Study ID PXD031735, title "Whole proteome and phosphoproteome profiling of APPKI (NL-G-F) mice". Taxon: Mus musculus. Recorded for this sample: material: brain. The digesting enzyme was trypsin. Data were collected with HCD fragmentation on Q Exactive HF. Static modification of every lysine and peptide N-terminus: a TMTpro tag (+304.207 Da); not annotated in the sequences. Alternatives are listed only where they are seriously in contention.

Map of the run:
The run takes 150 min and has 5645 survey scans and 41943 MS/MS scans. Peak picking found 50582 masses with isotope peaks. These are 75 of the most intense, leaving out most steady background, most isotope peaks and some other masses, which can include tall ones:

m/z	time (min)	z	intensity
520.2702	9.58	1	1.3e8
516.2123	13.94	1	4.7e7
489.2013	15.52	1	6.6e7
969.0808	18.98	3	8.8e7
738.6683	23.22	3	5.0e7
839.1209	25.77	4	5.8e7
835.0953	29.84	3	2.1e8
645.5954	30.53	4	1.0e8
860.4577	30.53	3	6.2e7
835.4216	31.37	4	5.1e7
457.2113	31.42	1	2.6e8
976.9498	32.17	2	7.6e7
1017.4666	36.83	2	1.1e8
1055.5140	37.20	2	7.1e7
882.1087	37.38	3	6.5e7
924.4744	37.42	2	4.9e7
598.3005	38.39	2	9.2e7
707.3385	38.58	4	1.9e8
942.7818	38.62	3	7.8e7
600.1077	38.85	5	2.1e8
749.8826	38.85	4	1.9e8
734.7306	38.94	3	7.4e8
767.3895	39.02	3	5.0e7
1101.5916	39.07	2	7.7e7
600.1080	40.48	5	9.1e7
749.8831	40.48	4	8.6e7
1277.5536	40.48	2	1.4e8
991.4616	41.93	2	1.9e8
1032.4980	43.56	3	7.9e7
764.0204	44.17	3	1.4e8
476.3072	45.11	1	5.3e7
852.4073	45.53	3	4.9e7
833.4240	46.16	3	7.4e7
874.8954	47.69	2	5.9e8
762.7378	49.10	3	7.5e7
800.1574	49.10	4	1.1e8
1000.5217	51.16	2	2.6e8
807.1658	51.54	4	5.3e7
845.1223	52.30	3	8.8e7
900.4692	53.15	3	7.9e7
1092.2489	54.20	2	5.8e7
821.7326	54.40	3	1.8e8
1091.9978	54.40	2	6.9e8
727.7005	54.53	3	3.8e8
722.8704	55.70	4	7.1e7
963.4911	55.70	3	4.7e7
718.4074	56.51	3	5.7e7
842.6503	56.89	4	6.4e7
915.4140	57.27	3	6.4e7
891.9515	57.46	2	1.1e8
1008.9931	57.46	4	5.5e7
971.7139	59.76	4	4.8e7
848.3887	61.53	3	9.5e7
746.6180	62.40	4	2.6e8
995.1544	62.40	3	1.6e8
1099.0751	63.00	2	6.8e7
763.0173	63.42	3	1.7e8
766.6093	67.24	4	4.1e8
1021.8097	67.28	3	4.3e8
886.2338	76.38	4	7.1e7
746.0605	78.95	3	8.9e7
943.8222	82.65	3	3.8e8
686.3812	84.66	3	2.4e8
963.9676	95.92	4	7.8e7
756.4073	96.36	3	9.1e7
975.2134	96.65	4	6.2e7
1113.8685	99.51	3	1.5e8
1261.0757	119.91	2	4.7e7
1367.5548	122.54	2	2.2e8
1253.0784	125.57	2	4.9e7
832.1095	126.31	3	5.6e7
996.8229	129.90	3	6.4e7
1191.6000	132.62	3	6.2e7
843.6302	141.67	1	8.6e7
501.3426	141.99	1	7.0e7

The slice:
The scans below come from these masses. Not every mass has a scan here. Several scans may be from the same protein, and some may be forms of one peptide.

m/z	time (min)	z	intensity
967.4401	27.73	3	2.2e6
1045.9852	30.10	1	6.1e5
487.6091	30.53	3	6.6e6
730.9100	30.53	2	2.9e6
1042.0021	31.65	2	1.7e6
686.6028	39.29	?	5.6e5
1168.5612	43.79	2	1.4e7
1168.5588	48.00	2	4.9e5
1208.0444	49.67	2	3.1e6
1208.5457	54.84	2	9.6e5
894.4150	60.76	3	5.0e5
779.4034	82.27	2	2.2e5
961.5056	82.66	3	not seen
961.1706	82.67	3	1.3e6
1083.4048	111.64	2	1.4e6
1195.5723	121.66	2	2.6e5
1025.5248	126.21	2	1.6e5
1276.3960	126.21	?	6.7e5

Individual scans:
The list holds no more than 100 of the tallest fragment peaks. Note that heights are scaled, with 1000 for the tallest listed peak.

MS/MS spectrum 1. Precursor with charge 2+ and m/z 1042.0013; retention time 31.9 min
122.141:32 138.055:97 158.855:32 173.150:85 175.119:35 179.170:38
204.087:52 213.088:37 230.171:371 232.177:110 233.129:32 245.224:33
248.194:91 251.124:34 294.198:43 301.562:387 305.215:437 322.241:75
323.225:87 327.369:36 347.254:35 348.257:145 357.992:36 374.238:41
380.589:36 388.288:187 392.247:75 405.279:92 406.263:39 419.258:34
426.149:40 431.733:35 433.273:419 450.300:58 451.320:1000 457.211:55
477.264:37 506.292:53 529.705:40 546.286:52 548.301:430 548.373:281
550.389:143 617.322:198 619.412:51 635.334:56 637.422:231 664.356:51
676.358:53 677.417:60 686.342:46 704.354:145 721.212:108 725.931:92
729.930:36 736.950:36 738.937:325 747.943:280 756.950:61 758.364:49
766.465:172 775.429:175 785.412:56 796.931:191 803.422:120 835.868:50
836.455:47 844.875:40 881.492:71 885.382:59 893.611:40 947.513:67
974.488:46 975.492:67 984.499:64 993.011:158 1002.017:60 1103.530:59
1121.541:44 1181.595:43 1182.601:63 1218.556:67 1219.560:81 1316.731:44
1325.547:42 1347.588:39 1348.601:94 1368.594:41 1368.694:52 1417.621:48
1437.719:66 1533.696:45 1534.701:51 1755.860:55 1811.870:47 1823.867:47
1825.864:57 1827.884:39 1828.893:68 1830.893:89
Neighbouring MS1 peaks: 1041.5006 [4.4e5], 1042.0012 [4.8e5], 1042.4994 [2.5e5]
Fragment assignments: cleaved tag (305.215), a1 (405.279), b1 (433.273), y1 (451.320), b2 (548.301), y2 (550.389), b3-H2O (617.322), y3-H2O (619.412), b3 (635.334), y3 (637.422), b4-H3PO4 (704.354), y4 (766.465), b5-H3PO4 (803.422), y5 (881.492), b7-H3PO4 (974.488), b7-H3PO4+i (975.492), b8-H3PO4 (1103.530), y8 (1181.595), y8+i (1182.601), b9-H3PO4 (1218.556), b9-H3PO4+i (1219.560), b12-H3PO4 (1533.696), y11 (1534.701)
First choice: QDSS(+79.97)VGNEDESVK as its M+1 isotope (95%); or QDS(+79.97)SVGNEDESVK as its M+1 isotope (5%)
These differ only in where the modification sits.
From: Gem-associated protein 5 (Gemin5, E9PUU4)

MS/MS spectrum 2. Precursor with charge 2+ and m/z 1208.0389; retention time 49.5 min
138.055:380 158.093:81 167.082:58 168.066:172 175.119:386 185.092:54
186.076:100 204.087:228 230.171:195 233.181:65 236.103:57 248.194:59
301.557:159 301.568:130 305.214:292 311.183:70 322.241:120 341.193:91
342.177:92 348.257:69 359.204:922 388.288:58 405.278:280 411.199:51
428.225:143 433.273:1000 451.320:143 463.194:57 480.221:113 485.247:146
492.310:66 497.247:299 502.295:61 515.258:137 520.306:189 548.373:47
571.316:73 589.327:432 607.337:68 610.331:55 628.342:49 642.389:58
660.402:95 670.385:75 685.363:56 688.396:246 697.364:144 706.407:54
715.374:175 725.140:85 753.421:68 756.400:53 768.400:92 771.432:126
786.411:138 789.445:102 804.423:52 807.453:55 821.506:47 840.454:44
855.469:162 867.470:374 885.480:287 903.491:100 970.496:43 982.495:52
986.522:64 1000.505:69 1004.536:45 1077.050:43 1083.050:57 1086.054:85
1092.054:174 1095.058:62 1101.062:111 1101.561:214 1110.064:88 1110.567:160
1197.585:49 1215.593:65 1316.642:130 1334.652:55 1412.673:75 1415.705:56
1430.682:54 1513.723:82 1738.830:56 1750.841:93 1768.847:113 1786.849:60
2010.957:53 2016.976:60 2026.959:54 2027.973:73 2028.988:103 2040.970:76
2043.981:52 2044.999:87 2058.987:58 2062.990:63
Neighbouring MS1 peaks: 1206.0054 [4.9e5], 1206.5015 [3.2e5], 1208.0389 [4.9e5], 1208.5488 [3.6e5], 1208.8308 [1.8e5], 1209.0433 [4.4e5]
Fragment assignments: y1-NH3 (158.093), internal PS-H2O (167.082), y1 (175.119), internal PS (185.092), cleaved tag (305.214), y3-H2O (341.193), y3-NH3 (342.177), y3 (359.204), a1 (405.278), y4-H3PO4 (428.225), b1 (433.273), a2 (492.310), b2-H2O (502.295), y5-H3PO4 (515.258), b2 (520.306), b3-H2O (589.327), b3 (607.337), y6-H3PO4 (628.342), b4-H2O (688.396), b4 (706.407), y7-H3PO4 (715.374), y8-H3PO4 (786.411), b5-H2O (789.445), b5 (807.453), y9-H3PO4 (885.480), y10-H3PO4 (1000.505), b7-H3PO4 (1004.536), y12-H3PO4 (1215.593), b10-H3PO4 (1334.652)
First choice: QSSVTS(+79.97)QSQDVASLSS(+79.97)PSR (60%); or QSSVT(+79.97)SQSQDVASLSS(+79.97)PSR (35%)
These differ only in where the modification sits.
From: Calcium-transporting ATPase (Atp2b2, S4R1C4)

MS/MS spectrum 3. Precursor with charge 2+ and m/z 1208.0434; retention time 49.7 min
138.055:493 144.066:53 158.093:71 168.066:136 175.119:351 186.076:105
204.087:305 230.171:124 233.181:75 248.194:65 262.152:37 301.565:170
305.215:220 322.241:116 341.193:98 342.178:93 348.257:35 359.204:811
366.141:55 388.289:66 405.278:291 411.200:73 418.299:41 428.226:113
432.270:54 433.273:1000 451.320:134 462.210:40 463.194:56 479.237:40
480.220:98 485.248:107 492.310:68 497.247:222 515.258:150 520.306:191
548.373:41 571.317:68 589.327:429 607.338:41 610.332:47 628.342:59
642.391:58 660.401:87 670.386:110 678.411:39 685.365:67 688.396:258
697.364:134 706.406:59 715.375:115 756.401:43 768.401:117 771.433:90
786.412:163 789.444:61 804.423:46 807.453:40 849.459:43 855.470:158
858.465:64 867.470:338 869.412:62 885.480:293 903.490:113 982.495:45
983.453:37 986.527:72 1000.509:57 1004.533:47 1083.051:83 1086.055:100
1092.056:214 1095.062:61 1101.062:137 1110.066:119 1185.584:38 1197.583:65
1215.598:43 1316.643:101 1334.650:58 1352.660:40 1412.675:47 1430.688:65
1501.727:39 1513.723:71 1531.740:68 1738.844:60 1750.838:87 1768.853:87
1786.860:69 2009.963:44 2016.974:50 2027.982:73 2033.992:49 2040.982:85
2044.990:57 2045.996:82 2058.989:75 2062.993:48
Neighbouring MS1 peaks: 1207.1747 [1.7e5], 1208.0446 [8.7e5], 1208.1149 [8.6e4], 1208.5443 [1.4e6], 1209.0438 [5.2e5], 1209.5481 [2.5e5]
Fragment assignments: y1-NH3 (158.093), y1 (175.119), y2 (262.152), cleaved tag (305.215), y3-H2O (341.193), y3-NH3 (342.178), y3 (359.204), a1 (405.278), y4-H3PO4 (428.226), b1 (433.273), a2 (492.310), y5-H3PO4 (515.258), b2 (520.306), b3-H2O (589.327), b3 (607.338), y6-H3PO4 (628.342), a4 (678.411), b4-H2O (688.396), b4 (706.406), y7-H3PO4 (715.375), y8-H3PO4 (786.412), b5-H3PO4 (789.444), b5-H2O (869.412), y9-H3PO4 (885.480), y9 (983.453), y10-H3PO4 (1000.509), b7-H3PO4 (1004.533), y12-H3PO4 (1215.598), b10-H3PO4 (1334.650), y14-H3PO4 (1430.688)
First choice: QSSVT(+79.97)SQSQDVASLSS(+79.97)PSR (45%); or QSS(+79.97)VTSQSQDVASLSS(+79.97)PSR (40%); or QSSVTS(+79.97)QSQDVASLSS(+79.97)PSR (10%)
These differ only in where the modification sits.
From: Calcium-transporting ATPase (Atp2b2, S4R1C4)

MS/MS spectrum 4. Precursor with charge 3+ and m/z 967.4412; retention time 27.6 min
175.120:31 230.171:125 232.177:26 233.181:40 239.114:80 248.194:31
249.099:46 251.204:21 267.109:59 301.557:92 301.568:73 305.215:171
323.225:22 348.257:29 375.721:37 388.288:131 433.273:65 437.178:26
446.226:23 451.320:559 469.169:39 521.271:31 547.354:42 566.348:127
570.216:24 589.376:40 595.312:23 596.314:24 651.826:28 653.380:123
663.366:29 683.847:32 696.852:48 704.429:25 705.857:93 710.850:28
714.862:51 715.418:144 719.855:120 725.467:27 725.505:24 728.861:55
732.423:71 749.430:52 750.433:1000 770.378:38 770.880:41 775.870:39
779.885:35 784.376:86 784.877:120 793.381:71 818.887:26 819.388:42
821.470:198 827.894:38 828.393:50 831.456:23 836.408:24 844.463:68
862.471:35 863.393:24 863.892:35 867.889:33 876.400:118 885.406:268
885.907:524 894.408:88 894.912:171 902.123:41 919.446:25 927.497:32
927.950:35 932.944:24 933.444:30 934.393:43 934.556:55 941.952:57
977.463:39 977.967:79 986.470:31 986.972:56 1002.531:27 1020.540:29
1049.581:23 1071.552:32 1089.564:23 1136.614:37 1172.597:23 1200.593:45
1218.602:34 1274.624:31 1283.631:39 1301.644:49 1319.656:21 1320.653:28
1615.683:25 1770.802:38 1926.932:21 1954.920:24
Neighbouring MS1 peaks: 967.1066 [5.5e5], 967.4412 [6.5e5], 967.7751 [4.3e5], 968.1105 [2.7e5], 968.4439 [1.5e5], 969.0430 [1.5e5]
Fragment assignments: cleaved tag (305.215), y4(2+) (375.721), b1 (433.273), y1 (451.320), y2 (566.348), b2 (589.376), y3 (653.380), b4-H2O (715.418), b11-H3PO4(2+) (728.861), y4-H2O (732.423), y4 (750.433), b12-H3PO4(2+) (793.381), y5 (821.470), b5-H2O (844.463), b5 (862.471), b14-H3PO4(2+) (934.393), y6 (934.556), b7-H2O (1002.531), b7 (1020.540), y7 (1049.581), b8-H3PO4 (1089.564), b9-H3PO4 (1218.602), b10-H3PO4 (1319.656), b10-H3PO4+i (1320.653)
First choice: QRGSETGS(+79.97)ETHES(+79.97)DLAPSDK as its M+1 isotope (65%); or QRGSETGSET(+79.97)HES(+79.97)DLAPSDK as its M+1 isotope (20%); or QRGSET(+79.97)GSETHES(+79.97)DLAPSDK as its M+1 isotope (5%)
These differ only in where the modification sits.
From: Protein PRRC2A (Prrc2a, Q7TSC1)

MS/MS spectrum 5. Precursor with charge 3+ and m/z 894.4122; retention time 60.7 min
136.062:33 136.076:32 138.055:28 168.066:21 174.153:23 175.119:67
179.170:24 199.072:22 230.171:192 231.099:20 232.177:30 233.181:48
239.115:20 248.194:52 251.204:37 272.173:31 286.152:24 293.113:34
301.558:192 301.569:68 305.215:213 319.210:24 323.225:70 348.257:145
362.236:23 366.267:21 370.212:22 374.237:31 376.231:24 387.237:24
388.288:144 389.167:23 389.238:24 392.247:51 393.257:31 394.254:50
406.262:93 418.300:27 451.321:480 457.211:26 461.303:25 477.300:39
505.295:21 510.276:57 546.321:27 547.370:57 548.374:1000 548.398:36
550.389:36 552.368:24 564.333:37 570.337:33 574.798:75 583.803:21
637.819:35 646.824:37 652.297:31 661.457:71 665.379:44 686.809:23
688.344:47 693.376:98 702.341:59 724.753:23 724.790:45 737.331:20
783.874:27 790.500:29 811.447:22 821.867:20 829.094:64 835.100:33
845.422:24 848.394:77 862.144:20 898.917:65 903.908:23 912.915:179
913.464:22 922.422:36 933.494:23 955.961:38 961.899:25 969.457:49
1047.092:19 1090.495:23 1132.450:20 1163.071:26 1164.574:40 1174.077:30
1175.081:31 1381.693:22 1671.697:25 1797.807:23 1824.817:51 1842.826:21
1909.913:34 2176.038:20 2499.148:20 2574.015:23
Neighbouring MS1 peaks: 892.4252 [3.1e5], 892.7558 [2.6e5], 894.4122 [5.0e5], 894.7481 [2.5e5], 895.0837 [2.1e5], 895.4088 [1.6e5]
Fragment assignments: immonium Y (136.076), cleaved tag (305.215), y4-NH3(2+) (387.237), internal ASET (389.167), b1 (406.262), y1 (451.321), b2 (477.300), b7-H3PO4(2+) (510.276), b3-H2O (546.321), y2 (548.374), b3 (564.333), b8-H3PO4(2+) (574.798), b10-H3PO4(2+) (646.824), b9(2+) (652.297), y3 (661.457), a4 (665.379), b10-H2O(2+) (686.809), b4 (693.376), y4 (790.500), b6-NH3 (933.494), b14-H3PO4(2+) (961.899)
First choice: TASETRS(+79.97)EGSEY(+79.97)EEIPK (50%); or TASETRS(+79.97)EGS(+79.97)EYEEIPK (40%); or TASET(+79.97)RSEGSEY(+79.97)EEIPK (5%); or TASET(+79.97)RSEGS(+79.97)EYEEIPK (5%)
These differ only in where the modification sits.
From: Protein PRRC2A (Prrc2a, Q7TSC1)

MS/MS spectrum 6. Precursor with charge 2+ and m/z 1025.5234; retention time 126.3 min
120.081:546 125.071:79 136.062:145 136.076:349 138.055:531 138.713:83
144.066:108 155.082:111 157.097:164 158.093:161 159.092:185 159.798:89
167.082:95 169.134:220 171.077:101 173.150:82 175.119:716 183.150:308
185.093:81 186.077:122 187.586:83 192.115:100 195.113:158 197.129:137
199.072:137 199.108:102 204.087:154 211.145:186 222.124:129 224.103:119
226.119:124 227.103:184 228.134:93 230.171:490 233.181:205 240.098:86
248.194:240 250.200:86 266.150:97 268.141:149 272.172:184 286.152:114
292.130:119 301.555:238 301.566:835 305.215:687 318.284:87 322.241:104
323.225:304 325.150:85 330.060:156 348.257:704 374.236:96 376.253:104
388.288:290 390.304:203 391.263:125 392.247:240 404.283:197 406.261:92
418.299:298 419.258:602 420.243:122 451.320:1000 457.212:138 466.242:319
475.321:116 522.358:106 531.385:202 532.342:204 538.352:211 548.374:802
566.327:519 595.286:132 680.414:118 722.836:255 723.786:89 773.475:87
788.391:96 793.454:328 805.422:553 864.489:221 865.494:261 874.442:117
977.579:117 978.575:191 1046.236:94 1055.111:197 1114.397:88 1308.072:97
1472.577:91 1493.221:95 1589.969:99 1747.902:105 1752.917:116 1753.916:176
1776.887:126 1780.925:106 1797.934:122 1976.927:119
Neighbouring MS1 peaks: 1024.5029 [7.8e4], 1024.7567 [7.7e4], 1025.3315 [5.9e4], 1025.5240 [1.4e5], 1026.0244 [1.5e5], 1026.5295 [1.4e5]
Fragment assignments: immonium F (120.081), immonium Y (136.076), y1-NH3 (158.093), y1 (175.119), y2-NH3 (286.152), cleaved tag (305.215), a1 (391.263), b1 (419.258), y3 (466.242), b2 (566.327), y4 (595.286), y6-NH3 (788.391), b4 (793.454), y6 (805.422), b5 (864.489), y7-H3PO4 (874.442), b6 (977.579)
First choice: NFLNALTS(+79.97)PIEYQR (85%); or NFLNALT(+79.97)SPIEYQR (15%)
These differ only in where the modification sits.
From: Triple functional domain protein (Trio, Q0KL02)

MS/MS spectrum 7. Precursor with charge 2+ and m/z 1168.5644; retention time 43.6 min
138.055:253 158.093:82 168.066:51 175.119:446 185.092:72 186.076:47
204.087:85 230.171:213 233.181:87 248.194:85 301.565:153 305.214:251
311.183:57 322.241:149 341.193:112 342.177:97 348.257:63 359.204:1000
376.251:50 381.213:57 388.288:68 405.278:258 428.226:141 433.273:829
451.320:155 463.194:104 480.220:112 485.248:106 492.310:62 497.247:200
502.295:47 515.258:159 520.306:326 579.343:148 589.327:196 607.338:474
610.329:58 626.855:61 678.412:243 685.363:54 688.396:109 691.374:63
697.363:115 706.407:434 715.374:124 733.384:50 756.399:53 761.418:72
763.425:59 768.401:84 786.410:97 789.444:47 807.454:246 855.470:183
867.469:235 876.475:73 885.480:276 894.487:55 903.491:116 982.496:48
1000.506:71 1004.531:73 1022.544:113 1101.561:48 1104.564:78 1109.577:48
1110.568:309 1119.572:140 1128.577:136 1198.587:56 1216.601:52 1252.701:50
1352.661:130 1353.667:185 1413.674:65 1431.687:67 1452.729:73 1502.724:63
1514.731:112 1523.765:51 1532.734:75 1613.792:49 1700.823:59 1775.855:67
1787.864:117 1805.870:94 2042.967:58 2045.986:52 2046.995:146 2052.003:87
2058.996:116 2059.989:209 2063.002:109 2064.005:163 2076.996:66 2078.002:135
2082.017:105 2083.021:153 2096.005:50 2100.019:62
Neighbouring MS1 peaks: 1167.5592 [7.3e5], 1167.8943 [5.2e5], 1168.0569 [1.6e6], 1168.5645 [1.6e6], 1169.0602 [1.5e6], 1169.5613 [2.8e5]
Fragment assignments: y1-NH3 (158.093), y1 (175.119), internal PS (185.092), cleaved tag (305.214), y3-H2O (341.193), y3-NH3 (342.177), y3 (359.204), a1 (405.278), y4-H3PO4 (428.226), b1 (433.273), a2 (492.310), b2-H2O (502.295), y5-H3PO4 (515.258), b2 (520.306), a3 (579.343), b3-H2O (589.327), b3 (607.338), a4 (678.412), b4-H2O (688.396), b4 (706.407), y7-H3PO4 (715.374), y8-H3PO4 (786.410), b5-H2O (789.444), b5 (807.454), b6-H2O (876.475), y9-H3PO4 (885.480), b6 (894.487), y10-H3PO4 (1000.506), b7-H2O (1004.531), b7 (1022.544), b8 (1109.577), b10 (1352.661), b10+i (1353.667)
First choice: QSSVTSQSQDVASLSS(+79.97)PSR as its M+1 isotope (98%)
From: Calcium-transporting ATPase (Atp2b2, S4R1C4)

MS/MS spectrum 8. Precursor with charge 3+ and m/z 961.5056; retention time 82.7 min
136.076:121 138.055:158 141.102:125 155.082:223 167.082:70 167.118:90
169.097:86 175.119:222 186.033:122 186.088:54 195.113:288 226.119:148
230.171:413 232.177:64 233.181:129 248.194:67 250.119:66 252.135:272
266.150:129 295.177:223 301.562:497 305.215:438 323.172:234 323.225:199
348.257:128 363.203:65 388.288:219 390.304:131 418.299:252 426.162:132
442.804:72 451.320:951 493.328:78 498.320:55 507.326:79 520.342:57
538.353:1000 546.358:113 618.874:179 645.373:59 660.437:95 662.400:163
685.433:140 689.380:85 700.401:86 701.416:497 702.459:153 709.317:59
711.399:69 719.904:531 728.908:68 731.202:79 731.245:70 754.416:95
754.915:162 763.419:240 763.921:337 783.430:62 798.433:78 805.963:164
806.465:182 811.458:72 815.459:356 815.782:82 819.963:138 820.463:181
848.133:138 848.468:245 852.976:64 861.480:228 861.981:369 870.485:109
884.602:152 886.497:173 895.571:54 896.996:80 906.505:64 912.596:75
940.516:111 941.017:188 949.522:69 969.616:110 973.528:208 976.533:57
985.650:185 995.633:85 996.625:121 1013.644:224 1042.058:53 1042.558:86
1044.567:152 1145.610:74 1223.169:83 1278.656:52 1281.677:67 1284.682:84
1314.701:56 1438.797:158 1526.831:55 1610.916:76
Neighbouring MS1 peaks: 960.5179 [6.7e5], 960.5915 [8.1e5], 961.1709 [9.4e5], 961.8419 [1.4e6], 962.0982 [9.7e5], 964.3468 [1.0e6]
Fragment assignments: immonium Y (136.076), internal PG (155.082), internal AN (186.088), cleaved tag (305.215), a1 (390.304), b1 (418.299), y1 (451.320), b6-H2O(2+) (498.320), b6(2+) (507.326), y2-H2O (520.342), y2 (538.353), b2 (546.358), b9-H3PO4(2+) (618.874), b3-NH3 (685.433), y3 (701.416), b3 (702.459), b11-H3PO4(2+) (719.904), b12-H3PO4(2+) (763.419), b12-H3PO4(2+)+i (763.921), y4-NH3 (798.433), y4 (815.459), b13-H3PO4(2+) (819.963), b13-H3PO4(2+)+i (820.463), b14-H3PO4(2+) (870.485), a5 (884.602), y5 (886.497), b5-NH3 (895.571), b5 (912.596), b16-H3PO4(2+) (949.522), y6 (973.528), a6 (985.650), b6-H2O (995.633), b6-NH3 (996.625), b6 (1013.644), b18-H3PO4(2+) (1042.058), b18-H3PO4(2+)+i (1042.558), y7 (1044.567), y8 (1145.610), b11-H3PO4 (1438.797)
First choice: LQRPLTPGS(+79.97)SDSLTASANYSK as its M+1 isotope (85%); or LQRPLTPGSS(+79.97)DSLTASANYSK as its M+1 isotope (10%)
These differ only in where the modification sits.
From: Triple functional domain protein (Trio, Q0KL02)

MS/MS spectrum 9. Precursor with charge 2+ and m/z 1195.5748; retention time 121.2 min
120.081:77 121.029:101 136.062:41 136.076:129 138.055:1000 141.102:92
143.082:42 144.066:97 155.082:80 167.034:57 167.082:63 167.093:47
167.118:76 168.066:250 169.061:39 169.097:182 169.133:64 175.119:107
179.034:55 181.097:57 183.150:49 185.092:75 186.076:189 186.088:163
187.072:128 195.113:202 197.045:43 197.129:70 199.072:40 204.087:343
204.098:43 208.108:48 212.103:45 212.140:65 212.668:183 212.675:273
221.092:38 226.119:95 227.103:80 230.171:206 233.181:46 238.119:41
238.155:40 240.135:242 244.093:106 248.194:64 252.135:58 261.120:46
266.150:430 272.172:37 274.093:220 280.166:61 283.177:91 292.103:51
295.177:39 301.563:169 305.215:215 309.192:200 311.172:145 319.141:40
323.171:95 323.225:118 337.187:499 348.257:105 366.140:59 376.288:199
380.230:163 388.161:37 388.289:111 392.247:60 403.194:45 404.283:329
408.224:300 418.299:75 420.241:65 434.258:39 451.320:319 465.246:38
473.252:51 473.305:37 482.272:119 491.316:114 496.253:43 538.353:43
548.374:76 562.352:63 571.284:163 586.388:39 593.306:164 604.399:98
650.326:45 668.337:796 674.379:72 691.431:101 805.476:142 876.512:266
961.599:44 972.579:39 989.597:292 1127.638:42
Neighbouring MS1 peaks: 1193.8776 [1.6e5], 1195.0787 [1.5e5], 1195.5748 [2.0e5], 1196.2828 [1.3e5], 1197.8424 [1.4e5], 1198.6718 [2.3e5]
Fragment assignments: y2-H2O (186.088), y2-NH3 (187.072), y2 (204.098), internal PAA (240.135), y3-NH3 (244.093), y3 (261.120), internal PPA (266.150), cleaved tag (305.215), internal PAAA (311.172), internal PPAA (337.187), a1 (376.288), y5 (403.194), b1 (404.283), internal PPAAA (408.224), internal PPAAAG (465.246), b2-H2O (473.305), b2 (491.316), internal PAAAGQ (496.253), y7 (571.284), b3-H2O (586.388), b3 (604.399), y8 (668.337), b4 (691.431), b5 (805.476), b6 (876.512), a7 (961.599), b7 (989.597)
First choice: VSLSNALSS(+79.97)PTS(+79.97)LPPAAAGQG as its M+1 isotope (50%); or VSLSNALS(+79.97)S(+79.97)PTSLPPAAAGQG as its M+1 isotope (20%); or VSLSNALSS(+79.97)PT(+79.97)SLPPAAAGQG as its M+1 isotope (15%); or VSLSNALS(+79.97)SPTS(+79.97)LPPAAAGQG as its M+1 isotope (10%)
These differ only in where the modification sits.
From: Calcium-transporting ATPase (Atp2b2, S4R1C4)

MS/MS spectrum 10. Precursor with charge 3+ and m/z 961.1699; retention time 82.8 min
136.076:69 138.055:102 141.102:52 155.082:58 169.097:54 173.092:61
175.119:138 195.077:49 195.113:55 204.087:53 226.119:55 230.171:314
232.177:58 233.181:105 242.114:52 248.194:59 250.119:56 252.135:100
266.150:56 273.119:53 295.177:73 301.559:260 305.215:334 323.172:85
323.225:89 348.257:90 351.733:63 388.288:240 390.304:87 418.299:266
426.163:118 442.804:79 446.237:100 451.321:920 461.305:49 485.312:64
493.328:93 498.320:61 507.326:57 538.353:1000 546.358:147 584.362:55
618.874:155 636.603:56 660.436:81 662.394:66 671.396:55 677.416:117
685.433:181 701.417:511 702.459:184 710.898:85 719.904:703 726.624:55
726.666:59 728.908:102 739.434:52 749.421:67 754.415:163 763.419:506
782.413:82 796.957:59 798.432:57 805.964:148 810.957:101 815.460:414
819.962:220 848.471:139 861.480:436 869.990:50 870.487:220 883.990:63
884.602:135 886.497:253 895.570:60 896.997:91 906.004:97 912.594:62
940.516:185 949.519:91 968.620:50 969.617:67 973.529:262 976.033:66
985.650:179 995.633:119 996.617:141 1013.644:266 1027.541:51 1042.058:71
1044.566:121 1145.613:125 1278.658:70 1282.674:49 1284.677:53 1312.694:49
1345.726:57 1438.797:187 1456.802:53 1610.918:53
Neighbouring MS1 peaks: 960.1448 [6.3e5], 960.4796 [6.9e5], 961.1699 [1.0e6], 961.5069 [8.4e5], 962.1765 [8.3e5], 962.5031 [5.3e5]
Fragment assignments: immonium Y (136.076), internal PG (155.082), internal TA (173.092), internal SAN (273.119), cleaved tag (305.215), b3(2+) (351.733), a1 (390.304), b1 (418.299), y1 (451.321), b6-H2O(2+) (498.320), b6(2+) (507.326), y2 (538.353), b2 (546.358), b8(2+) (584.362), b9-H3PO4(2+) (618.874), b10-H3PO4(2+) (662.394), b3-NH3 (685.433), y3 (701.417), b3 (702.459), b11-H3PO4(2+) (719.904), b12-H3PO4(2+) (763.419), y4-NH3 (798.432), y4 (815.460), b13-H3PO4(2+) (819.962), b14-H3PO4(2+) (870.487), a5 (884.602), y5 (886.497), b5-NH3 (895.570), b15-H3PO4(2+) (906.004), b5 (912.594), b16-H3PO4(2+) (949.519), y6 (973.529), a6 (985.650), b6-H2O (995.633), b6-NH3 (996.617), b6 (1013.644), y7-NH3 (1027.541), b18-H3PO4(2+) (1042.058), y7 (1044.566), y8 (1145.613), y10 (1345.726), b11-H3PO4 (1438.797)
First choice: LQRPLTPGS(+79.97)SDSLTASANYSK (85%); or LQRPLTPGSSDS(+79.97)LTASANYSK (5%); or LQRPLTPGSS(+79.97)DSLTASANYSK (5%)
These differ only in where the modification sits.
From: Triple functional domain protein (Trio, Q0KL02)

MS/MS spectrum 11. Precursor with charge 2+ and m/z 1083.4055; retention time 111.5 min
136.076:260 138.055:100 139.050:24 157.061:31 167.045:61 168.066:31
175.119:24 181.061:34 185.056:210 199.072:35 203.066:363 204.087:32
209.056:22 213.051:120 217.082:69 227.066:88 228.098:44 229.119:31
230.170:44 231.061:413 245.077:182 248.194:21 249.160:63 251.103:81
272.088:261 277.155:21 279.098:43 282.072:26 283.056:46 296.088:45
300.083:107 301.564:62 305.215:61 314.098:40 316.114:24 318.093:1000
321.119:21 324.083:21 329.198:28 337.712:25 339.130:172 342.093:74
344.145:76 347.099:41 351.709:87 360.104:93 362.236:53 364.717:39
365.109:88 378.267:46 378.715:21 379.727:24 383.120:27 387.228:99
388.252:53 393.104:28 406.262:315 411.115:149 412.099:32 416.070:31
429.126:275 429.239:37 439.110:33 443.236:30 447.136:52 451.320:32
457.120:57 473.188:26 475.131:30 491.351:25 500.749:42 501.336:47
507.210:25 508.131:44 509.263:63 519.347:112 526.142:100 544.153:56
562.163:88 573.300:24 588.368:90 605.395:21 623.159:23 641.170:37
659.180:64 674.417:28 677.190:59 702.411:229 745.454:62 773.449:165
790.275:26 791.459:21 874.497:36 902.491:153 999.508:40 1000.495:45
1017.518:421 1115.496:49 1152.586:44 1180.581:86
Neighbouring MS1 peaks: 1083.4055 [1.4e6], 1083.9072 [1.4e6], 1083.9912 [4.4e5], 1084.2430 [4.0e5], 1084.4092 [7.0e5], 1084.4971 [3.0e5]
Fragment assignments: immonium Y (136.076), y2-H3PO4 (203.066), internal ED-CO (217.082), internal ED-H2O (227.066), internal LD (229.119), internal DD (231.061), internal ED (245.077), internal YL-CO (249.160), internal DY-CO (251.103), internal YL (277.155), internal DY (279.098), cleaved tag (305.215), internal AED (316.114), y3-H3PO4 (318.093), internal DDE-H2O (342.093), internal LDD (344.145), internal DDE (360.104), a1 (378.267), b1 (406.262), y3 (416.070), y4-H3PO4 (447.136), internal LDDE (473.188), internal DDED (475.131), a2 (491.351), b2-H2O (501.336), internal DYLD (507.210), b2 (519.347), y5-H3PO4 (562.163), b3-H3PO4 (588.368), y6-H3PO4 (677.190), b4-H3PO4 (702.411), b5-H3PO4 (773.449), y7-H3PO4 (790.275), b6-H3PO4 (902.491), b7-H3PO4 (1017.518), b7 (1115.496), b8-H3PO4 (1180.581)
First choice: TLS(+79.97)NAEDYLDDEDS(+79.97)D (99%)
From: Osteoclast-stimulating factor 1 (Ostf1, Q62422)

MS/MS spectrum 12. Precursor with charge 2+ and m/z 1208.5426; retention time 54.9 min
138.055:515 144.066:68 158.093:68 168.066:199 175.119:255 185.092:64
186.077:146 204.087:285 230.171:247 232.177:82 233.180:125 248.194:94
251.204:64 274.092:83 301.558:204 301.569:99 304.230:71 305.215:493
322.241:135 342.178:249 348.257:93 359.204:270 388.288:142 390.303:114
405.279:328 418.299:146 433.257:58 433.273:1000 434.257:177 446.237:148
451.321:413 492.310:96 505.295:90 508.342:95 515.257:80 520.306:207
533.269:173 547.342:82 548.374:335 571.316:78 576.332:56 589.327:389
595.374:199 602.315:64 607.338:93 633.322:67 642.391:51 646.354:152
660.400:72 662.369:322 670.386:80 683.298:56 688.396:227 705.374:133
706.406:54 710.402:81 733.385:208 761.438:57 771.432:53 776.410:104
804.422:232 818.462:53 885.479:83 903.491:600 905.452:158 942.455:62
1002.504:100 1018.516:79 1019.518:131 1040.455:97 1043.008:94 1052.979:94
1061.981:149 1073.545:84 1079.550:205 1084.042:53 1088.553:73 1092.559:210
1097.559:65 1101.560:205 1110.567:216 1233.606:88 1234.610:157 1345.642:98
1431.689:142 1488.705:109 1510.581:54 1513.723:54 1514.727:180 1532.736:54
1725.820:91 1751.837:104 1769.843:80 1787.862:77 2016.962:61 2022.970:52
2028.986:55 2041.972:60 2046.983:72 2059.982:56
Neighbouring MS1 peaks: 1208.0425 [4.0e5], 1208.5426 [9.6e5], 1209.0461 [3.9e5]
Fragment assignments: y1-NH3 (158.093), y1 (175.119), cleaved tag (305.215), y3-NH3 (342.178), y3 (359.204), a1 (405.279), b1 (433.273), y4 (446.237), a2 (492.310), y5-H2O (515.257), b2 (520.306), y5 (533.269), b3-H2O (589.327), b3 (607.338), y6 (646.354), b4-H2O (688.396), b4 (706.406), y7 (733.385), y8 (804.422), y9-H2O (885.479), y9 (903.491), y10 (1018.516), y10+i (1019.518), y12 (1233.606), y12+i (1234.610)
First choice: QSSVT(+79.97)S(+79.97)QSQDVASLSSPSR as its M+1 isotope (80%)
From: Calcium-transporting ATPase (Atp2b2, S4R1C4), if the peptide is right

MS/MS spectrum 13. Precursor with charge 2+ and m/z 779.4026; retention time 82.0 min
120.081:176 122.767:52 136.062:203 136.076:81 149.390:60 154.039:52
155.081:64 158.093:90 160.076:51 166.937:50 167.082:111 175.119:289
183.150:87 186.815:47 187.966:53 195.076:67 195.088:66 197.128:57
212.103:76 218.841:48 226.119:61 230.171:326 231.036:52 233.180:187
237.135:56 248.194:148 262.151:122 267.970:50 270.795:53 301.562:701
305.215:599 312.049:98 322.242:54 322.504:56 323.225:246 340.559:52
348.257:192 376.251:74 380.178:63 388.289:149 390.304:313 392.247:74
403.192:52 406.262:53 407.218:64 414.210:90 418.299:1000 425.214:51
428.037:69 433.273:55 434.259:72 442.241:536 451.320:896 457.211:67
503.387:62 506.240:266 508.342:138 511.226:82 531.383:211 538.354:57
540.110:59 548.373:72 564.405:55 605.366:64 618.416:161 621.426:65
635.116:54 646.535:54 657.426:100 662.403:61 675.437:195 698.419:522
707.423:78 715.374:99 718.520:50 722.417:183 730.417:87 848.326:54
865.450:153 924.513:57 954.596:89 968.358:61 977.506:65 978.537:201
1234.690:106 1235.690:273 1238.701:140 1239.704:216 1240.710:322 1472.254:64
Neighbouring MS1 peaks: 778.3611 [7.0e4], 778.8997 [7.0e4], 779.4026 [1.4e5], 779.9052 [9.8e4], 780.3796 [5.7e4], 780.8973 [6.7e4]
Fragment assignments: y1-NH3 (158.093), y1 (175.119), y2 (262.151), cleaved tag (305.215), a1 (390.304), b1 (418.299), y4-CH4SO (442.241), a2 (503.387), y4 (506.240), b2 (531.383), b3 (618.416), b4-H2O (657.426), b4 (675.437), precursor-H3PO4(2+) (730.417), b7-H3PO4 (954.596)
First choice: LISGPLS(+79.97)PM(+15.99)SR (70%)
From: Protein PRRC2A (Prrc2a, Q7TSC1), if the peptide is right

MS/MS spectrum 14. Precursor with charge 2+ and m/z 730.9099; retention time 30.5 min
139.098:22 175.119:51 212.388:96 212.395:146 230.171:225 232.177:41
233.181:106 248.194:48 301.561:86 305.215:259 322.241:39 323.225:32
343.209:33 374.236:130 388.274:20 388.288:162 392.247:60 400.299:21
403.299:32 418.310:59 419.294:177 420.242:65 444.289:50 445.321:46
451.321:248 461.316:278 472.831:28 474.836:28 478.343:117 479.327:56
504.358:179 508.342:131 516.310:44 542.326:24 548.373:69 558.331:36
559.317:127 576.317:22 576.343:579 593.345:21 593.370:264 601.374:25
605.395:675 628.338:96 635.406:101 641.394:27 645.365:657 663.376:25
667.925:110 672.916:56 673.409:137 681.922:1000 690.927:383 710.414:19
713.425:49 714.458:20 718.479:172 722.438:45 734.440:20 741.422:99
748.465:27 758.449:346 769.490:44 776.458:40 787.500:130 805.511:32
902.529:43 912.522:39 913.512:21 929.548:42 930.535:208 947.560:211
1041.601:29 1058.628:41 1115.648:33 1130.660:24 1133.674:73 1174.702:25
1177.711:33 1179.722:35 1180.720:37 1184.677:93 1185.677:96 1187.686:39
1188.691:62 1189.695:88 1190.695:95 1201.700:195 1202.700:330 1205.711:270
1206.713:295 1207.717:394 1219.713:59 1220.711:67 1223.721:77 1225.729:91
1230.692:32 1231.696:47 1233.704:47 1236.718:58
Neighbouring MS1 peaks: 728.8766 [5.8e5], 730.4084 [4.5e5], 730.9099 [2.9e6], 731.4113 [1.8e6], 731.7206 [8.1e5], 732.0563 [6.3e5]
Fragment assignments: cleaved tag (305.215), y1 (451.321), b1 (461.316), y2 (508.342), b2-H2O (558.331), b2-NH3 (559.317), b2 (576.343), y3 (605.395), b3-H3PO4 (645.365), precursor-H3PO4(2+) (681.922), y4 (718.479), b4-H3PO4 (758.449), y5-H3PO4 (787.500), y6-H3PO4 (902.529), b6-H3PO4 (912.522)
First choice: RDS(+79.97)LPGK (99%)
From: Kinesin-associated protein 3 (Kifap3, P70188)

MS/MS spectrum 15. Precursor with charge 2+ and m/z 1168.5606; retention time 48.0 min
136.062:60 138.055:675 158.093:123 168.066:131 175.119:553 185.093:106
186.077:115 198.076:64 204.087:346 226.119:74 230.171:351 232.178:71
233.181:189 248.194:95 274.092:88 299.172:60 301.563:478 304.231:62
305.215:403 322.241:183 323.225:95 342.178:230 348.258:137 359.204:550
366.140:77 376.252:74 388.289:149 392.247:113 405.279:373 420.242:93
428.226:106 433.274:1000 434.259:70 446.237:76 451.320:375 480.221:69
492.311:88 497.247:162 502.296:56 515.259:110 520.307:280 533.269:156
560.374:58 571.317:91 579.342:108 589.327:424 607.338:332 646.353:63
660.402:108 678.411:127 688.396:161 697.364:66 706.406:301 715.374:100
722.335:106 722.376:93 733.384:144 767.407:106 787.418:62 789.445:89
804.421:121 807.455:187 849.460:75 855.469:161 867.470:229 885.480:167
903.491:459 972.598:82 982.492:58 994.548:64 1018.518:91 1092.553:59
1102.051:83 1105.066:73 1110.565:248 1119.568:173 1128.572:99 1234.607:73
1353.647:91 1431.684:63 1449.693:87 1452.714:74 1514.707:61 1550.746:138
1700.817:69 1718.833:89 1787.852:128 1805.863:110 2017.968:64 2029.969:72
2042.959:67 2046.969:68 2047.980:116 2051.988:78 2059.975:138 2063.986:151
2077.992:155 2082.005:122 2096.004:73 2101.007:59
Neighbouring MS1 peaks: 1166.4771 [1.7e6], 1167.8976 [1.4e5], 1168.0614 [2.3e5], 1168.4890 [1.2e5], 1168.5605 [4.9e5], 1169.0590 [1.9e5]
Fragment assignments: y1-NH3 (158.093), y1 (175.119), internal SP (185.093), cleaved tag (305.215), y3-NH3 (342.178), y3 (359.204), a1 (405.279), y4-H2O (428.226), b1 (433.274), y4 (446.237), a2 (492.311), b2-H2O (502.296), y5-H2O (515.259), b2 (520.307), y5 (533.269), a3 (579.342), b3-H2O (589.327), b3 (607.338), y6 (646.353), a4 (678.411), b4-H2O (688.396), b4 (706.406), y7-H2O (715.374), y7 (733.384), b5-H2O (789.445), y8 (804.421), b5 (807.455), y9-H2O (885.480), y9 (903.491), y10 (1018.518), y11-H2O (1128.572)
First choice: QSSVTS(+79.97)QSQDVASLSSPSR as its M+1 isotope (50%); or QSSVTSQ(+0.98)S(+79.97)QDVASLSSPSR (30%); or QSSVTSQS(+79.97)QDVASLSSPSR as its M+1 isotope (15%)
From: Calcium-transporting ATPase (Atp2b2, S4R1C4)

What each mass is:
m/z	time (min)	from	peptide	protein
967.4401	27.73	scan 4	QRGSETGS(+79.97)ETHES(+79.97)DLAPSDK as its M+1 isotope (site uncertain)	Prrc2a
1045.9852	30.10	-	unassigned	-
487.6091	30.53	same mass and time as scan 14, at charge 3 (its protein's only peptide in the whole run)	RDS(+79.97)LPGK	Kifap3 (rests on one peptide)
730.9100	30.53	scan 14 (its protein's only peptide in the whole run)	RDS(+79.97)LPGK	Kifap3 (rests on one peptide)
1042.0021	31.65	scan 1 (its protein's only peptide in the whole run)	QDSS(+79.97)VGNEDESVK as its M+1 isotope (site uncertain)	Gemin5 (rests on one peptide)
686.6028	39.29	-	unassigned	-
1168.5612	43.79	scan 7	QSSVTSQSQDVASLSS(+79.97)PSR as its M+1 isotope	Atp2b2
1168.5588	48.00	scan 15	QSSVTS(+79.97)QSQDVASLSSPSR as its M+1 isotope (modification uncertain)	Atp2b2
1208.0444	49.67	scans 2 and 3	QSSVTS(+79.97)QSQDVASLSS(+79.97)PSR (site uncertain)	Atp2b2
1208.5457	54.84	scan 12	QSSVT(+79.97)S(+79.97)QSQDVASLSSPSR as its M+1 isotope (uncertain)	Atp2b2, if the peptide is right
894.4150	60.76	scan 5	TASETRS(+79.97)EGSEY(+79.97)EEIPK (site uncertain)	Prrc2a
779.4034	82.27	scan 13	LISGPLS(+79.97)PM(+15.99)SR (uncertain)	Prrc2a, if the peptide is right
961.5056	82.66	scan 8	LQRPLTPGS(+79.97)SDSLTASANYSK as its M+1 isotope (site uncertain)	Trio
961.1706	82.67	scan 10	LQRPLTPGS(+79.97)SDSLTASANYSK (site uncertain)	Trio
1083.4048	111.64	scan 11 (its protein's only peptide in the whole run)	TLS(+79.97)NAEDYLDDEDS(+79.97)D	Ostf1 (rests on one peptide)
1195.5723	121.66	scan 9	VSLSNALSS(+79.97)PTS(+79.97)LPPAAAGQG as its M+1 isotope (site uncertain)	Atp2b2
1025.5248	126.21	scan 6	NFLNALTS(+79.97)PIEYQR (site uncertain)	Trio
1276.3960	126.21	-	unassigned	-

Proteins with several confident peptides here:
- Scans 2, 3, 7, 9 and 15: 2 peptides of Calcium-transporting ATPase (Atp2b2, S4R1C4). These scans cover residues 1115-1154 of its 1154 residues. Scan 12 may belong here too.
- Scans 4 and 5: 2 peptides of Protein PRRC2A (Prrc2a, Q7TSC1). These scans cover residues 1081-1097 and 1101-1120 of its 2158 residues. Scan 13 may belong here too.
- Scans 6, 8 and 10: 2 peptides of Triple functional domain protein (Trio, Q0KL02). These scans cover residues 512-532 and 2275-2288 of its 3102 residues.